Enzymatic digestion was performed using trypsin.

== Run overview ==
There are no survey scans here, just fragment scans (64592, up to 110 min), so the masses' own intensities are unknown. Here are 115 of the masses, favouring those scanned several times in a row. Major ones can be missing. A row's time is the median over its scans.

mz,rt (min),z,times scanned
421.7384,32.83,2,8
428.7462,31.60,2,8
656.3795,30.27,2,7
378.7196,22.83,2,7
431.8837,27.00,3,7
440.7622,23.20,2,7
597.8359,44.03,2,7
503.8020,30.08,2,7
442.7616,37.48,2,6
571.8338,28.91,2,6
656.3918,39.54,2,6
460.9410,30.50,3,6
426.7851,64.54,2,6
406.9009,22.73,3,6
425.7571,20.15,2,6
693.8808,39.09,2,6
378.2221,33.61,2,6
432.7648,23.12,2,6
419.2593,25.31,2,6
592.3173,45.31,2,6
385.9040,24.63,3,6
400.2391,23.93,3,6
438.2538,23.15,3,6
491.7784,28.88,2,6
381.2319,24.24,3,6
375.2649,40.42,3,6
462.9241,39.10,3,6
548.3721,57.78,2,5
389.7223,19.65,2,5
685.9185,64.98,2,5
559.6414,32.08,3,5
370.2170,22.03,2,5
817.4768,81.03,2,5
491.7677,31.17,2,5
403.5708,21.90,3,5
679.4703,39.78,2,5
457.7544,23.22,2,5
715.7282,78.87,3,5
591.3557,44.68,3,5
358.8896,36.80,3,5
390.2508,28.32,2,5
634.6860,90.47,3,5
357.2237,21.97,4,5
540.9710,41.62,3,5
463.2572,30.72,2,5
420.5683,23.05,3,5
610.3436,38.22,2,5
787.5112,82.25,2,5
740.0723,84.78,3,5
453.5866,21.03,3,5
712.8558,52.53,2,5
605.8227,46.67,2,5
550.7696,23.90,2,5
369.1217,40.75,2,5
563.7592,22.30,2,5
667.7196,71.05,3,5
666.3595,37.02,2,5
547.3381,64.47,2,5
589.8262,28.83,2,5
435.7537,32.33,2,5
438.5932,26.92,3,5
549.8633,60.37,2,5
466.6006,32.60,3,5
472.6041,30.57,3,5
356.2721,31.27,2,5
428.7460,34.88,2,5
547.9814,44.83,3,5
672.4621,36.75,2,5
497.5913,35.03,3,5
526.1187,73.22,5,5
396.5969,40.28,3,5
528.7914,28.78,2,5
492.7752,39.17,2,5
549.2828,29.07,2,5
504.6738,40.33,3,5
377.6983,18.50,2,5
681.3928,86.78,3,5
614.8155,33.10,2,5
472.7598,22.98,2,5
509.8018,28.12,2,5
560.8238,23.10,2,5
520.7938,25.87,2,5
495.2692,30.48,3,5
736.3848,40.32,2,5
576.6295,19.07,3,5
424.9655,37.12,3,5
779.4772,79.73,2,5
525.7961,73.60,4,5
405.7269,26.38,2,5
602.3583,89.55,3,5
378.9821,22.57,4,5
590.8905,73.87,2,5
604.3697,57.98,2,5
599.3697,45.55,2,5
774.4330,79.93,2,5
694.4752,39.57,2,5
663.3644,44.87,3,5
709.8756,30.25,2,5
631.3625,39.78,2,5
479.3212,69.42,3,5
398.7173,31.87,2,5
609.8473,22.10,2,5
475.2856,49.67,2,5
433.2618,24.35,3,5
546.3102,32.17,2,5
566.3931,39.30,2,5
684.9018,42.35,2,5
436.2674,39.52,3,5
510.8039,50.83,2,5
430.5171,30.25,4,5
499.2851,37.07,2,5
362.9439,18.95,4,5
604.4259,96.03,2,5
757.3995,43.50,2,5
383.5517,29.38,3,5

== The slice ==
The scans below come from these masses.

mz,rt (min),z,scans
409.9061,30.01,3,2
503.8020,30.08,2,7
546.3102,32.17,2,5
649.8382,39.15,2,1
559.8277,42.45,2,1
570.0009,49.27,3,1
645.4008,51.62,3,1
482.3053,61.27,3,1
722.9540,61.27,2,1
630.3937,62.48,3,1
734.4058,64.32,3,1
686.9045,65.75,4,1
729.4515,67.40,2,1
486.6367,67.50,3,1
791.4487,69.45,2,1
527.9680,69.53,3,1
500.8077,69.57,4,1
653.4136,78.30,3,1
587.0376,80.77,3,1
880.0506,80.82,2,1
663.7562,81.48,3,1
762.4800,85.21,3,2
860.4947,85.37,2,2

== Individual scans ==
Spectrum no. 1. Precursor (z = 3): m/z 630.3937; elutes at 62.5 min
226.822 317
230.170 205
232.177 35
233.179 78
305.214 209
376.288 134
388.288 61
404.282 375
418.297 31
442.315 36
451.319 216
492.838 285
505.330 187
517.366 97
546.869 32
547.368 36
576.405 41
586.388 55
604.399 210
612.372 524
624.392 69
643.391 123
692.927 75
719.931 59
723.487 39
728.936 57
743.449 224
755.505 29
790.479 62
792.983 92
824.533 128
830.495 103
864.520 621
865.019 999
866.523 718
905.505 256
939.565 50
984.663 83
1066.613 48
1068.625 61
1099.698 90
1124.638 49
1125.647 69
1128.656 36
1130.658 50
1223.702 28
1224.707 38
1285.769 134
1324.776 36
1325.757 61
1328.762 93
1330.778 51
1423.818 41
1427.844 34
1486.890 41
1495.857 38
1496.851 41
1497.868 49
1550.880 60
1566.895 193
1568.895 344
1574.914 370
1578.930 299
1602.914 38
Peak annotations: 404.28: b1, 492.84: y3(2+), 905.51: b5, 743.45: y7(2+), 451.32: y1, 604.40: b3, 305.21: intact tag, 505.33: b2, 376.29: a1, 1285.77: y5, 643.39: y5(2+), 1099.70: y4, 984.66: y3, 692.93: y6(2+), 624.39: precursor-H2O(3+), 790.48: b4, 719.93: b7(2+), 586.39: b3-H2O, 576.41: a3, 442.32: y2(2+)
Proposed peptide: [TMTpro]-VTVWDTK[TMTpro]K[TMTpro]
P(correct): 0.99
Other possibilities: none in contention

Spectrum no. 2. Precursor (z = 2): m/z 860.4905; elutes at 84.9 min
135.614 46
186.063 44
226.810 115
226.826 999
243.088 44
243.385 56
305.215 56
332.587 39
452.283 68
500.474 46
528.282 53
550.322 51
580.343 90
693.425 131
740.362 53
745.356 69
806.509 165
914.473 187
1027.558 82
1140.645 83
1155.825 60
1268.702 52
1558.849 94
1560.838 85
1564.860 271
Peak annotations: 914.47: y8, 806.51: b4, 693.43: b3, 580.34: b2, 1140.65: y10, 1027.56: y9, 452.28: b1, 305.22: intact tag, 528.28: int PPGIY, 1268.70: y11
Proposed peptide: [TMTpro]-FQILPPGIYPDR
P(correct): 0.90
Other possibilities: none in contention

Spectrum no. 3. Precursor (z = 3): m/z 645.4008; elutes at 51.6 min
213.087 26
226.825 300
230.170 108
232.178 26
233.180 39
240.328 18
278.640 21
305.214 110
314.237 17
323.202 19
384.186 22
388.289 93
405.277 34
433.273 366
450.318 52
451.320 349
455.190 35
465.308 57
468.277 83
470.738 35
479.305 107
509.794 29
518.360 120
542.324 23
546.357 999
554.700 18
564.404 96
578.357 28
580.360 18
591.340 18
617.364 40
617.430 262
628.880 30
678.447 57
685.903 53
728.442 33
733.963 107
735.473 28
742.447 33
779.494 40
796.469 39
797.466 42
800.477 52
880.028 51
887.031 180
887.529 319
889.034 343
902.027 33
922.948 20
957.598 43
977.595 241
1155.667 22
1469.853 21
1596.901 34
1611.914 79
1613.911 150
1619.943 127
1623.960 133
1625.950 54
Peak annotations: 451.32: y1, 977.60: y6, 305.21: intact tag, 479.31: b3(2+), 733.96: y8(2+), 564.40: y2, 468.28: b1, 678.45: y3, 685.90: b7(2+), 957.60: b3, 779.49: y4, 742.45: b8(2+), 628.88: b6(2+), 578.36: b5(2+)
Proposed peptide: [TMTpro]-YGK[TMTpro]PTTNLK[TMTpro]
P(correct): 0.99
Other possibilities: none in contention

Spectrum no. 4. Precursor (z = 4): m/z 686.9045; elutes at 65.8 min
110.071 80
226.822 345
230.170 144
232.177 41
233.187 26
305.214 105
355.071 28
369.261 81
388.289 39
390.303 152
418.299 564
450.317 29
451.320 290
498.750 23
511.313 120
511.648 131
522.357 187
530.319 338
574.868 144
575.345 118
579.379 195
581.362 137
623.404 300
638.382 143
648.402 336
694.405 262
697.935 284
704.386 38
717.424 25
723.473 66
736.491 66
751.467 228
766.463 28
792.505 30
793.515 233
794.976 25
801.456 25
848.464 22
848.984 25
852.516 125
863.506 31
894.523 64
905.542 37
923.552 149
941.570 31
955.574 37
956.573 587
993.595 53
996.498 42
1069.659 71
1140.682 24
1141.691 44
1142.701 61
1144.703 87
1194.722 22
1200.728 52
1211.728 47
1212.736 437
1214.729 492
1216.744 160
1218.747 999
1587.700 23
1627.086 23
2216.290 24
Peak annotations: 530.32: b9(3+), 648.40: b6(2+), 451.32: y1, 697.94: b7(2+), 694.41: y4, 579.38: y3, 522.36: y2, 574.87: b5(2+), 511.65: b8(3+) isotope, 511.31: b8(3+), 305.21: intact tag, 369.26: b1(2+), 110.07: Imm-H, 894.52: y6, 993.60: y7, 766.46: b8(2+), 794.98: b9(2+)
Proposed peptide: [TMTpro]-K[TMTpro]PSNLFVHGYVTVN[Deamidated]GAK[TMTpro]
P(correct): 0.99
Other possibilities: none in contention

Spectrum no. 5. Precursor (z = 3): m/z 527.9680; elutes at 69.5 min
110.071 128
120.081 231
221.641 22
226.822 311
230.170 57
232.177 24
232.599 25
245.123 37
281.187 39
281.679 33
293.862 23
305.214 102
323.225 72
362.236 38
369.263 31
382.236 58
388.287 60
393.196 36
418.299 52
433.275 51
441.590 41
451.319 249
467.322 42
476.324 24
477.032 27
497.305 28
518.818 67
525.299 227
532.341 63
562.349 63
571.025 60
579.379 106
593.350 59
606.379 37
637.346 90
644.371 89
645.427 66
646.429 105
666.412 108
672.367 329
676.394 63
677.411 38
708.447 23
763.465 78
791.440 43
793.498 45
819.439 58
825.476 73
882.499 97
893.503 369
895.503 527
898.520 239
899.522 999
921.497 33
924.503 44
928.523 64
Peak annotations: 893.50: y5-NH3, 672.37: b3, 451.32: y1, 120.08: Imm-F, 525.30: b2, 666.41: y3, 579.38: y2, 305.21: intact tag, 644.37: a3, 763.47: y4, 562.35: y2-NH3, 819.44: b4, 382.24: y4(2+), 791.44: a4, 362.24: b1, 281.68: y2-NH3(2+), 497.31: a2
Proposed peptide: [TMTpro]-GYFFPSQK[TMTpro]
P(correct): 0.99
Other possibilities: none in contention

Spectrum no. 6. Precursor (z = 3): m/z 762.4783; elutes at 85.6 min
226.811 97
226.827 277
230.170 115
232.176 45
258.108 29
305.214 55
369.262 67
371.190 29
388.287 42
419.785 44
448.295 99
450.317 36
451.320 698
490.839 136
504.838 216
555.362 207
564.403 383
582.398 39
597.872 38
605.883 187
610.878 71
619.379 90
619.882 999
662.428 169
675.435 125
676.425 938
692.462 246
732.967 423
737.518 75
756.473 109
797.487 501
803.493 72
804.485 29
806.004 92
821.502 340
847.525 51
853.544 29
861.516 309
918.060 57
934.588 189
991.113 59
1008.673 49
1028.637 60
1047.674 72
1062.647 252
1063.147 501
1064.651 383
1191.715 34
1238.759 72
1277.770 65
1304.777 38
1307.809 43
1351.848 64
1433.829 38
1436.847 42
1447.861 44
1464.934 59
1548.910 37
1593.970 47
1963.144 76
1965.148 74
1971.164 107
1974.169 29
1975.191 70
Peak annotations: 619.88: b6(2+), 676.43: b7(2+), 451.32: y1, 797.49: b9(2+), 732.97: b8(2+), 564.40: y2, 821.50: y4, 861.52: b10(2+), 692.46: y3, 504.84: b4(2+), 555.36: b5(2+), 934.59: y5, 675.44: y3-NH3, 756.47: precursor-H2O(3+), 448.30: b3(2+), 737.52: b1, 803.49: y4-H2O, 1047.67: y6, 1238.76: b6, 610.88: b6-H2O(2+), 369.26: b1(2+), 1277.77: y8, 1351.85: b7, 1464.93: b8, 918.06: b11(2+), 305.21: intact tag, 1008.67: b4, 1593.97: b9, 419.79: b2(2+), 1447.86: y10, 1548.91: y11, 258.11: int EQ, 804.49: y4-NH3, 371.19: int LEQ
Proposed peptide: [TMTpro]-K[TMTpro]TGITELLEQIK[TMTpro]
P(correct): 0.99
Other possibilities: none in contention

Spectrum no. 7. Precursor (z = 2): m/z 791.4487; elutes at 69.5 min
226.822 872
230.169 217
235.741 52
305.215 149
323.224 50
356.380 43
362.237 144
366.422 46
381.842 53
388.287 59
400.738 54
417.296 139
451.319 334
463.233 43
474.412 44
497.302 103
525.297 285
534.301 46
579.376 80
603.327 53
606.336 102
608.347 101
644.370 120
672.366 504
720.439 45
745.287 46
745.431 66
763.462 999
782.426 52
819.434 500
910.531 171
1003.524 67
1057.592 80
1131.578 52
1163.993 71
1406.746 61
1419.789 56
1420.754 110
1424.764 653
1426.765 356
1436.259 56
Same neutral mass as scan 5, in a different charge state and at about the same time. Shared peaks include that scan's b1, b2, b3, b4, y1, y2 and y4.
Peak annotations: 763.46: y4, 672.37: b3, 819.43: b4, 451.32: y1, 525.30: b2, 910.53: y5, 305.22: intact tag, 362.24: b1, 644.37: a3, 497.30: a2, 1057.59: y6, 579.38: y2, 1003.52: b6, 1131.58: b7
Proposed peptide: [TMTpro]-GYFFPSQK[TMTpro]
P(correct): 0.99
Other possibilities: none in contention

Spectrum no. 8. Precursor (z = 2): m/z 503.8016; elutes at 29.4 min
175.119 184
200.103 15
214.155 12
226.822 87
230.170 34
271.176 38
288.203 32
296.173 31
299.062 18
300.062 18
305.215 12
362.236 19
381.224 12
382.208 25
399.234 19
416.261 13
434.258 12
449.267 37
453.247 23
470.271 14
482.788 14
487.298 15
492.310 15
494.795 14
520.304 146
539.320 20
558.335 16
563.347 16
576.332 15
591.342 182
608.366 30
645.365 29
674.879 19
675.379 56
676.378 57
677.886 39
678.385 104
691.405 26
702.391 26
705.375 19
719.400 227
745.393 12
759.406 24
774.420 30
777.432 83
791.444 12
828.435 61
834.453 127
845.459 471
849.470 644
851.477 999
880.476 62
Peak annotations: 719.40: b5, 175.12: y1, 591.34: b4, 520.30: b3, 271.18: y2-NH3, 449.27: b2, 288.20: y2, 645.37: y6, 691.41: a5, 399.23: y3-NH3, 362.24: b1, 563.35: a4, 558.34: y5, 492.31: a3, 487.30: y4, 494.80: precursor-H2O(2+), 470.27: y4-NH3, 416.26: y3, 305.22: intact tag
Proposed peptide: [TMTpro]-GSAAQIR
P(correct): 0.99
Other possibilities: none in contention

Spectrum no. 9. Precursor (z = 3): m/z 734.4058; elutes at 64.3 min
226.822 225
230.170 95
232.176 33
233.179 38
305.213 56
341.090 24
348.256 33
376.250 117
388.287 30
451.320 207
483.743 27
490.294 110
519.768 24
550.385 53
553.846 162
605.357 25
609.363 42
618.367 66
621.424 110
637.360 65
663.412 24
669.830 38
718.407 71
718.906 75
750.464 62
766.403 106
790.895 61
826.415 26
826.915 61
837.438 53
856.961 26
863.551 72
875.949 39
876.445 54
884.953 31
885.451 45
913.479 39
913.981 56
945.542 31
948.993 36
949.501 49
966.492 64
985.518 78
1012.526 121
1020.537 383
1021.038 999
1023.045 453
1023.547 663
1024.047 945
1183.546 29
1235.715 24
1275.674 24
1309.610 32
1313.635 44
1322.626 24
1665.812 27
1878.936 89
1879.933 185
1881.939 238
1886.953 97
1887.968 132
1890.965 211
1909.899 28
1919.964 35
Peak annotations: 451.32: y1, 553.85: y7(2+), 376.25: b1, 621.42: y3, 490.29: b2, 766.40: b4, 718.91: y10(2+) isotope, 863.55: y5, 718.41: y10(2+), 618.37: y8(2+), 637.36: b3, 966.49: b6, 750.46: y4, 790.90: b11(2+), 305.21: intact tag, 913.98: y13(2+) isotope, 876.45: b13(2+) isotope, 837.44: b5, 550.39: y2, 609.36: a3, 875.95: b13(2+), 913.48: y13(2+), 669.83: b9(2+), 348.26: a1, 826.42: b12(2+), 1235.72: y8
Proposed peptide: [TMTpro]-ANFEAEESRLEAVK[TMTpro]
P(correct): 0.99
Other possibilities: none in contention

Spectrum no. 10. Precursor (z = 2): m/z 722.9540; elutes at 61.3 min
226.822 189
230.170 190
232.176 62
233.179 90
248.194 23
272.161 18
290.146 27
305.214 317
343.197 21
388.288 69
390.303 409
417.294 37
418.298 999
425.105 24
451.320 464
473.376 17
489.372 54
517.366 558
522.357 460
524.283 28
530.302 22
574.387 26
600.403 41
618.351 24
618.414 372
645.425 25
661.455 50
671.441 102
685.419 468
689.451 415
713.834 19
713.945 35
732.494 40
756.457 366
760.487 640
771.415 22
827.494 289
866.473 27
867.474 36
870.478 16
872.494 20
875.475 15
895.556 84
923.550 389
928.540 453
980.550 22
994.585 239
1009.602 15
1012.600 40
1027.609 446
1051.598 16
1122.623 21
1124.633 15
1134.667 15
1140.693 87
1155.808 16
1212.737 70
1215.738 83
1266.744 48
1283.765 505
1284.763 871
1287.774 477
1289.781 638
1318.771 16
Peak annotations: 418.30: b1, 760.49: b5, 517.37: b2, 685.42: y3, 451.32: y1, 522.36: y2, 928.54: y6, 1027.61: y7, 689.45: b4, 390.30: a1, 923.55: b6, 618.41: b3, 756.46: y4, 305.21: intact tag, 827.49: y5, 994.59: b7, 671.44: b4-H2O, 895.56: a6, 489.37: a2, 661.46: a4, 600.40: b3-H2O, 732.49: a5, 713.95: precursor-H2O(2+), 343.20: int VTAA, 272.16: int VTA, 1009.60: y7-H2O
Proposed peptide: [TMTpro]-IVTAAYAK[TMTpro]
P(correct): 0.99
Other possibilities: none in contention

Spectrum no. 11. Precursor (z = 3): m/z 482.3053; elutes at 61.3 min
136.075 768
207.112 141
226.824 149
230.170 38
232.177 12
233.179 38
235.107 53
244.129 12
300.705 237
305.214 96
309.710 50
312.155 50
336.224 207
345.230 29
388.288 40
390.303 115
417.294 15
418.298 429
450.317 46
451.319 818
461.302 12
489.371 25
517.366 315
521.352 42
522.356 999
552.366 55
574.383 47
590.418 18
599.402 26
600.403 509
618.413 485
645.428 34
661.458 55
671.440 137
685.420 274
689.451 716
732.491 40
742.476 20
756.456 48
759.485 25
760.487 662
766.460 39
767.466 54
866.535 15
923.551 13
The same neutral mass as scan 10, in a different charge state and at about the same time. Shared peaks include that scan's b3, b4, b5, b6, y1, y2, y3 and y4.
Peak annotations: 522.36: y2, 451.32: y1, 136.08: Imm-Y, 689.45: b4, 760.49: b5, 600.40: b3-H2O, 618.41: b3, 418.30: b1, 517.37: b2, 685.42: y3, 207.11: int AY-CO, 671.44: b4-H2O, 390.30: a1, 305.21: intact tag, 661.46: a4, 235.11: int AY, 756.46: y4, 732.49: a5, 489.37: a2, 742.48: b5-H2O, 590.42: a3, 923.55: b6, 244.13: int TAA
Proposed peptide: [TMTpro]-IVTAAYAK[TMTpro]
P(correct): 0.99
Other possibilities: none in contention

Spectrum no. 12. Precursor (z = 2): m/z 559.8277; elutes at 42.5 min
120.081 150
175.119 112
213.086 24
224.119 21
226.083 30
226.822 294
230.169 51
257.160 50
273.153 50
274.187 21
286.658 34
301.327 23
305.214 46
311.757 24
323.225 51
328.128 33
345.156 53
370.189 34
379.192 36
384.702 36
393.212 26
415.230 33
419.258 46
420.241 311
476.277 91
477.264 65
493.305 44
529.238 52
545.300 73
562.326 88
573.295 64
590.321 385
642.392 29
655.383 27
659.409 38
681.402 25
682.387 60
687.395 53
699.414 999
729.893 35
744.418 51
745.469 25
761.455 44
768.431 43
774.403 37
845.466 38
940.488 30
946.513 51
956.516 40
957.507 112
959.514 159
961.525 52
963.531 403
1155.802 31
Peak annotations: 699.41: y7, 420.24: b1, 175.12: y1, 477.26: b2, 682.39: y7-NH3, 687.40: b4, 744.42: b5, 257.16: y2-NH3, 305.21: intact tag, 845.47: b6, 415.23: y4-NH3, 642.39: y6, 681.40: y7-H2O, 274.19: y2
Proposed peptide: [TMTpro]-N[Deamidated]GPIGTVR
P(correct): 0.99
Other possibilities: none in contention

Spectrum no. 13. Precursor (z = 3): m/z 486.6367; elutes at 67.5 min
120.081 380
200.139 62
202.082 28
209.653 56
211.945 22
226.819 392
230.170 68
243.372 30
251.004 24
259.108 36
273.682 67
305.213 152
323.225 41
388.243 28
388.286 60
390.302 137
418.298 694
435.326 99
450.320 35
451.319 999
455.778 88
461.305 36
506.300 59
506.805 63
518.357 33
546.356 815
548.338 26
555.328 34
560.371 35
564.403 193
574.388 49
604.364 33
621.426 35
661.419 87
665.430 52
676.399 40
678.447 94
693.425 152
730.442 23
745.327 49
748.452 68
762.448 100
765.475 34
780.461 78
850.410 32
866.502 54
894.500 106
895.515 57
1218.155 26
Peak annotations: 451.32: y1, 546.36: b2, 418.30: b1, 120.08: Imm-F, 564.40: y2, 693.43: b3, 305.21: intact tag, 390.30: a1, 894.50: b5, 762.45: b4-H2O, 678.45: y3, 661.42: y3-NH3, 780.46: b4, 748.45: y4-NH3, 895.52: y5-NH3, 866.50: a5, 665.43: a3, 676.40: b3-NH3, 765.48: y4, 518.36: a2, 202.08: int SN
Proposed peptide: [TMTpro]-IQFSNIK[TMTpro]
P(correct): 0.99
Other possibilities: none in contention

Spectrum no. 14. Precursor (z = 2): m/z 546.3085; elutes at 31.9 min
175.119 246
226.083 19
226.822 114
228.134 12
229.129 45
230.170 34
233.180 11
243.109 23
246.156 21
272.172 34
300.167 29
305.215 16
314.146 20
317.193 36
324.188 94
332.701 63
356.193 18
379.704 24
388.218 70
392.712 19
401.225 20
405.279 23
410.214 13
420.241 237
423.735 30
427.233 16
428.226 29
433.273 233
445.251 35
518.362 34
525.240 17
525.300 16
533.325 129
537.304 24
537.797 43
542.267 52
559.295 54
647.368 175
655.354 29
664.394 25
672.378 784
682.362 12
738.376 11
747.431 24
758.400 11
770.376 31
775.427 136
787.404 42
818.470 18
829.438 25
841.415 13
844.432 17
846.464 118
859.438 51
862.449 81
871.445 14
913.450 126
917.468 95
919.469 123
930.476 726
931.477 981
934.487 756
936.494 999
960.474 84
Peak annotations: 672.38: y6, 175.12: y1, 420.24: b1, 647.37: b3, 775.43: b4, 533.33: b2, 846.46: b5, 559.30: y5, 542.27: y5-NH3, 229.13: y2-NH3, 537.80: precursor-NH3(2+), 317.19: y3, 445.25: y4, 655.35: y6-NH3, 300.17: y3-NH3, 428.23: y4-NH3, 829.44: b5-NH3, 747.43: a4, 537.30: precursor-H2O(2+), 246.16: y2, 314.15: int NQA, 356.19: int LNQ, 818.47: a5, 305.22: intact tag, 427.23: int LNQA, 758.40: b4-NH3
Proposed peptide: [TMTpro]-DLNQAAR
P(correct): 0.99
Other possibilities: none in contention

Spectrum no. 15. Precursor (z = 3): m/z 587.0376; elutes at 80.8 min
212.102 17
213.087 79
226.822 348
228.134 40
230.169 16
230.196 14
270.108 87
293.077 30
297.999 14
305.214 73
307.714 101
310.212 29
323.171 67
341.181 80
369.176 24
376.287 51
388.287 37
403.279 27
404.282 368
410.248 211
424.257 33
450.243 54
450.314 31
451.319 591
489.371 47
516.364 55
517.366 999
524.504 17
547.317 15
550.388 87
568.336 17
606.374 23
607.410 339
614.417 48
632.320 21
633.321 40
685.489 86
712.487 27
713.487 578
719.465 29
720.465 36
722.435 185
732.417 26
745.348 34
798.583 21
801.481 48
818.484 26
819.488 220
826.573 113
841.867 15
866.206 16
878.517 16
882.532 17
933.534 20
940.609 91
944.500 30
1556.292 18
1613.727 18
Peak annotations: 517.37: b2, 451.32: y1, 713.49: b4, 404.28: b1, 607.41: y3, 819.49: y5, 410.25: y5(2+), 722.44: y4, 826.57: b5, 940.61: b6, 550.39: y2, 270.11: int PDG, 685.49: a4, 213.09: int PD, 305.21: intact tag, 376.29: a1, 614.42: b3, 801.48: y5-H2O, 489.37: a2, 228.13: int LN, 424.26: int PVLN, 310.21: int IPV, 369.18: int PDGV, 933.53: y6, 212.10: int NP
Proposed peptide: [TMTpro]-VIPVLNPDGVK[TMTpro]
P(correct): 0.99
Other possibilities: none in contention

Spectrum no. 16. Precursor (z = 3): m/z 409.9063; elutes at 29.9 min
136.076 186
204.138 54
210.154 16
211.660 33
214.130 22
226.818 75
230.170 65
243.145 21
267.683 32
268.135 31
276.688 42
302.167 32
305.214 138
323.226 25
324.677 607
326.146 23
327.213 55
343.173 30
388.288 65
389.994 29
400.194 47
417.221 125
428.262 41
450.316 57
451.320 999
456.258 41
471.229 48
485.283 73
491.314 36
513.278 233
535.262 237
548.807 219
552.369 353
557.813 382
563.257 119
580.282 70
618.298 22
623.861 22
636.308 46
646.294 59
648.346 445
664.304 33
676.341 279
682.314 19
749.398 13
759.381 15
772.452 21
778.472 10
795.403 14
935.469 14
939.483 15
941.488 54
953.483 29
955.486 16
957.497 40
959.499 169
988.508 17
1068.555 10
Peak annotations: 451.32: y1, 648.35: a6, 557.81: y7(2+), 552.37: y2, 676.34: b6, 513.28: b5, 548.81: y7-H2O(2+), 136.08: Imm-Y, 305.21: intact tag, 485.28: a5, 327.21: b3, 400.19: int GREG, 276.69: y2(2+), 456.26: b4, 428.26: a4, 267.68: y2-H2O(2+), 343.17: int GRE, 214.13: int GR, 772.45: y4, 759.38: b7-H2O
Proposed peptide: LGREGYTK[TMTpro]
P(correct): 0.99
Other possibilities: none in contention

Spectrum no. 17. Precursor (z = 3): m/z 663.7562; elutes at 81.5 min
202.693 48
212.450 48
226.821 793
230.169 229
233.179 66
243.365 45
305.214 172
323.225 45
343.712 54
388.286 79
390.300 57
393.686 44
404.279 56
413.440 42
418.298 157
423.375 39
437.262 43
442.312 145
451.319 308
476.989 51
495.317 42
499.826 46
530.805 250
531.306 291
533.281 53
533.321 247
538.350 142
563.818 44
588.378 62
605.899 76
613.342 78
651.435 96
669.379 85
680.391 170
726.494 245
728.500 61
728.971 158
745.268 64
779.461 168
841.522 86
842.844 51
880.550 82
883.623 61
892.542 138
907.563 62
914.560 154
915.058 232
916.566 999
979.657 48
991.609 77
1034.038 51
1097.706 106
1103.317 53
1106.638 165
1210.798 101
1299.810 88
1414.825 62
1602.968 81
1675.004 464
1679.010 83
Peak annotations: 451.32: y1, 533.32: b2, 305.21: intact tag, 680.39: b3, 779.46: b4, 1106.64: b7, 728.97: y7(2+), 418.30: b1, 442.31: y2(2+), 892.54: b5, 1097.71: y4, 1210.80: y5, 991.61: b6, 605.90: y5(2+), 883.62: y2, 390.30: a1, 499.83: y3(2+)
Proposed peptide: [TMTpro]-LDFVLVDK[TMTpro]K[TMTpro]
P(correct): 0.99
Other possibilities: none in contention

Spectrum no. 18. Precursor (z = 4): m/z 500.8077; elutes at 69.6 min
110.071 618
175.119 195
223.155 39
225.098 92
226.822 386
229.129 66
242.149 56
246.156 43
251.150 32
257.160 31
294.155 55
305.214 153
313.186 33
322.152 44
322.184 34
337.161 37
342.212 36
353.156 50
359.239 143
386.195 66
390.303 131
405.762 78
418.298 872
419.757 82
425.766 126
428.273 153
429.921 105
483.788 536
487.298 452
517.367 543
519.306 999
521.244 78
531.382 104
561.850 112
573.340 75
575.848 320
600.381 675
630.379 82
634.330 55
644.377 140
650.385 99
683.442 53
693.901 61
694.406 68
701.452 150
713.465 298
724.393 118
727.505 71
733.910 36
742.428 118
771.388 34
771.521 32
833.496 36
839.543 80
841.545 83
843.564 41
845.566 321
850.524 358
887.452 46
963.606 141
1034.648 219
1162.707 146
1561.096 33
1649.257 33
Peak annotations: 519.31: b7(2+), 418.30: b1, 600.38: y5, 110.07: Imm-H, 517.37: b2, 483.79: b6(2+), 487.30: y4, 850.52: y7, 575.85: b8(2+), 713.47: y6, 1034.65: y9, 175.12: y1, 305.21: intact tag, 701.45: b4, 1162.71: y10, 359.24: y3, 963.61: y8, 644.38: b9(2+), 390.30: a1, 425.77: y7(2+), 742.43: y13(2+), 429.92: b9(3+), 650.39: y11(2+), 225.10: int SH, 419.76: b5(2+), 521.24: int PSHQA, 573.34: y10-NH3(2+), 694.41: y12(2+) isotope, 229.13: y2-NH3, 693.90: y12(2+), 242.15: int LQ, 634.33: int PSHQAI, 683.44: b4-H2O, 353.16: int SHQ, 322.15: int PSH, 246.16: y2, 223.16: int IH-CO, 337.16: int HQA, 733.91: y13-NH3(2+), 833.50: y7-NH3, 342.21: y3-NH3, 322.18: int AIH, 313.19: int QAI, 251.15: int IH
Proposed peptide: [TMTpro]-LVPSHQAIHLLQIAR
P(correct): 0.99
Other possibilities: none in contention

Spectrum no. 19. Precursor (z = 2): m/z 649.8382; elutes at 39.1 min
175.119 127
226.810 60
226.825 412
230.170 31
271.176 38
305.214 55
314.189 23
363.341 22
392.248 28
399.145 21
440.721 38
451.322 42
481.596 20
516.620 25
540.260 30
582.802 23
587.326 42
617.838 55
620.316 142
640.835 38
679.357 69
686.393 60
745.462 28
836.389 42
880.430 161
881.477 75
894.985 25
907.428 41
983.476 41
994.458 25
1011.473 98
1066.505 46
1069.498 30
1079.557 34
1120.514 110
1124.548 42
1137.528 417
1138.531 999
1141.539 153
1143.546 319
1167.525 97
Peak annotations: 880.43: b7, 620.32: y6, 175.12: y1, 1011.47: b8, 679.36: b4, 305.21: intact tag, 836.39: y8, 1124.55: b9, 983.48: a8, 907.43: y9, 640.84: precursor-H2O(2+), 271.18: y2-NH3, 392.25: b1
Proposed peptide: [TMTpro]-SASESGGMLR
P(correct): 0.99
Other possibilities: none in contention

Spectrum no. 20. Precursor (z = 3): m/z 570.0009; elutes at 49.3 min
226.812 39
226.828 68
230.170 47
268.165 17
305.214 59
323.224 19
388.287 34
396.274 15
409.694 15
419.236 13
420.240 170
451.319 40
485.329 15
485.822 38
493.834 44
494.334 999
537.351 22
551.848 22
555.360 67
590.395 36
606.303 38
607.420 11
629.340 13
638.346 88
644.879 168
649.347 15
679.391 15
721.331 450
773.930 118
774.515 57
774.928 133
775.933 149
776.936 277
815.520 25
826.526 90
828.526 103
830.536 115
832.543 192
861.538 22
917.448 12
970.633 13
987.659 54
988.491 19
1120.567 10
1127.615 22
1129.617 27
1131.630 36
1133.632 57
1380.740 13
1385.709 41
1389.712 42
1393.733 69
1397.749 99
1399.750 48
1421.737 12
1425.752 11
Peak annotations: 494.33: y6(2+), 721.33: b4, 420.24: b1, 644.88: y9(2+), 305.21: intact tag, 774.52: y4-NH3, 987.66: y6, 451.32: y1, 606.30: b3, 485.82: y6-NH3(2+), 590.40: y2-NH3, 551.85: y7(2+), 537.35: int PVAIR, 988.49: b7, 268.17: int PVA, 396.27: y4(2+), 629.34: b9(2+), 970.63: y6-NH3, 917.45: b6, 607.42: y2
Proposed peptide: [TMTpro]-N[Deamidated]GEDPVAIRK[TMTpro]
P(correct): 0.99
Other possibilities: none in contention

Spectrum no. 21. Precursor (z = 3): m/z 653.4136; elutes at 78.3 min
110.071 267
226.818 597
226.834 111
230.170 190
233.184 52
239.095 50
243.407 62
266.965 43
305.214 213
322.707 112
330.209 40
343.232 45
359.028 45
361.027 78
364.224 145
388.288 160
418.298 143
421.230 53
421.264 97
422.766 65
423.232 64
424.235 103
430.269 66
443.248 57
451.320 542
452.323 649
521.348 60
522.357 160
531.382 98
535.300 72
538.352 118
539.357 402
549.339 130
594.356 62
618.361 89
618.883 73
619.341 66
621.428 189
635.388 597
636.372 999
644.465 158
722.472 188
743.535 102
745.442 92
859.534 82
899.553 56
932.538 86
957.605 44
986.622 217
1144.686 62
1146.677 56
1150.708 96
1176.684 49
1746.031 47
Peak annotations: 451.32: y1, 110.07: Imm-H, 986.62: b6, 305.21: intact tag, 621.43: y3, 722.47: y4, 522.36: y2, 644.47: b3, 418.30: b1, 743.54: b4, 531.38: b2, 421.26: y5-H2O(2+), 859.53: y5, 618.88: b8(2+), 430.27: y5(2+)
Proposed peptide: [TMTpro]-ILLVENIHTVAK[TMTpro]
P(correct): 0.99
Other possibilities: none in contention

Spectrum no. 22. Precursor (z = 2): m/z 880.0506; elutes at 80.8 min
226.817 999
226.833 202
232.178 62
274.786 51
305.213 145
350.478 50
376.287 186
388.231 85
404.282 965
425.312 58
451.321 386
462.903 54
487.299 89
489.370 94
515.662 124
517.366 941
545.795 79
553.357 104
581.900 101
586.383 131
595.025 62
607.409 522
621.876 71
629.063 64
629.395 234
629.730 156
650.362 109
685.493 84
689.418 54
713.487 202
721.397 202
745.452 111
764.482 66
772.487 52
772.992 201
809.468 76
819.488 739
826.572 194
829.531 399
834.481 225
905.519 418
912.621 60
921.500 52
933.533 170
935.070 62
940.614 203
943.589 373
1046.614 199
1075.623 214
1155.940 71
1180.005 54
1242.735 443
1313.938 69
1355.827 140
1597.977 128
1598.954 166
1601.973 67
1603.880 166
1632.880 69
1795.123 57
Same neutral mass as scan 15, in a different charge state and at about the same time. The peaks in common include scan 15's b2, b4, b5, b6, y1, y3, y5 and y6.
Peak annotations: 404.28: b1, 517.37: b2, 819.49: y5, 607.41: y3, 1242.74: y9, 451.32: y1, 940.61: b6, 713.49: b4, 1046.61: y7, 826.57: b5, 376.29: a1, 933.53: y6, 305.21: intact tag, 1355.83: y10, 489.37: a2, 685.49: a4, 621.88: y9(2+), 912.62: a6
Proposed peptide: [TMTpro]-VIPVLNPDGVK[TMTpro]
P(correct): 0.99
Other possibilities: none in contention
Further peaks fit a co-eluting peptide: [TMTpro]-RGVLK[TMTpro]PGVELVEPTSGNTGIALAYVAAAR (4+), giving 388.23: y4, 487.30: y5, 650.36: y6, 721.40: y7, 834.48: y8, 905.52: y9, 1075.62: y11

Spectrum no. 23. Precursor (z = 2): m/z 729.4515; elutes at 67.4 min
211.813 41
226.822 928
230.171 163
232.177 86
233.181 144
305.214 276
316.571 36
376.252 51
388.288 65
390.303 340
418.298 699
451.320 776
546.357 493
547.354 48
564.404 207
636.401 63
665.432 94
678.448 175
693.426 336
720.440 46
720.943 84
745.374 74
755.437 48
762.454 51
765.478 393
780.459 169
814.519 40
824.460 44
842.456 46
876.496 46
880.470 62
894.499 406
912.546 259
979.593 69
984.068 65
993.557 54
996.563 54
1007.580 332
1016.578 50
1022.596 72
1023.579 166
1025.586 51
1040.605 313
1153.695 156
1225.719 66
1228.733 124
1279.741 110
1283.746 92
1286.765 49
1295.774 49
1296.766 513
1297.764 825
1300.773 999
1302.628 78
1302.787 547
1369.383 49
The same neutral mass as scan 13, at another charge and at about the same time. Shared peaks include that scan's b2, b3, b4, b5, y1, y2, y3 and y4.
Peak annotations: 451.32: y1, 418.30: b1, 546.36: b2, 894.50: b5, 765.48: y4, 390.30: a1, 693.43: b3, 1007.58: b6, 1040.61: y6, 305.21: intact tag, 912.55: y5, 564.40: y2, 678.45: y3, 780.46: b4, 1023.58: y6-NH3, 665.43: a3, 720.94: precursor-NH3(2+), 1022.60: y6-H2O, 979.59: a6, 762.45: b4-H2O, 876.50: b5-H2O, 720.44: precursor-H2O(2+)
Proposed peptide: [TMTpro]-IQFSNIK[TMTpro]
P(correct): 0.99
Other possibilities: none in contention

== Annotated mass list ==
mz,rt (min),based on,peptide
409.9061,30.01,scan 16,LGREGYTK[TMTpro]
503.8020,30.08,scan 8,[TMTpro]-GSAAQIR
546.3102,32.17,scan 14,[TMTpro]-DLNQAAR
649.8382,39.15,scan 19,[TMTpro]-SASESGGMLR
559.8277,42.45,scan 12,[TMTpro]-N[Deamidated]GPIGTVR
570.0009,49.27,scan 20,[TMTpro]-N[Deamidated]GEDPVAIRK[TMTpro]
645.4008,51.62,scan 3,[TMTpro]-YGK[TMTpro]PTTNLK[TMTpro]
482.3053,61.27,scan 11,[TMTpro]-IVTAAYAK[TMTpro]
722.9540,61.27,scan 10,[TMTpro]-IVTAAYAK[TMTpro]
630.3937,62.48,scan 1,[TMTpro]-VTVWDTK[TMTpro]K[TMTpro]
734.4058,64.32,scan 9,[TMTpro]-ANFEAEESRLEAVK[TMTpro]
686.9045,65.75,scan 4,[TMTpro]-K[TMTpro]PSNLFVHGYVTVN[Deamidated]GAK[TMTpro]
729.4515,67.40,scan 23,[TMTpro]-IQFSNIK[TMTpro]
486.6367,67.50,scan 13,[TMTpro]-IQFSNIK[TMTpro]
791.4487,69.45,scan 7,[TMTpro]-GYFFPSQK[TMTpro]
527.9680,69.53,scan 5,[TMTpro]-GYFFPSQK[TMTpro]
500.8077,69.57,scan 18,[TMTpro]-LVPSHQAIHLLQIAR
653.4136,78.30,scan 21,[TMTpro]-ILLVENIHTVAK[TMTpro]
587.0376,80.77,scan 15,[TMTpro]-VIPVLNPDGVK[TMTpro]
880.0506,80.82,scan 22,[TMTpro]-VIPVLNPDGVK[TMTpro]
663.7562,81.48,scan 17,[TMTpro]-LDFVLVDK[TMTpro]K[TMTpro]
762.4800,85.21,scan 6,[TMTpro]-K[TMTpro]TGITELLEQIK[TMTpro]
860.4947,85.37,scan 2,[TMTpro]-FQILPPGIYPDR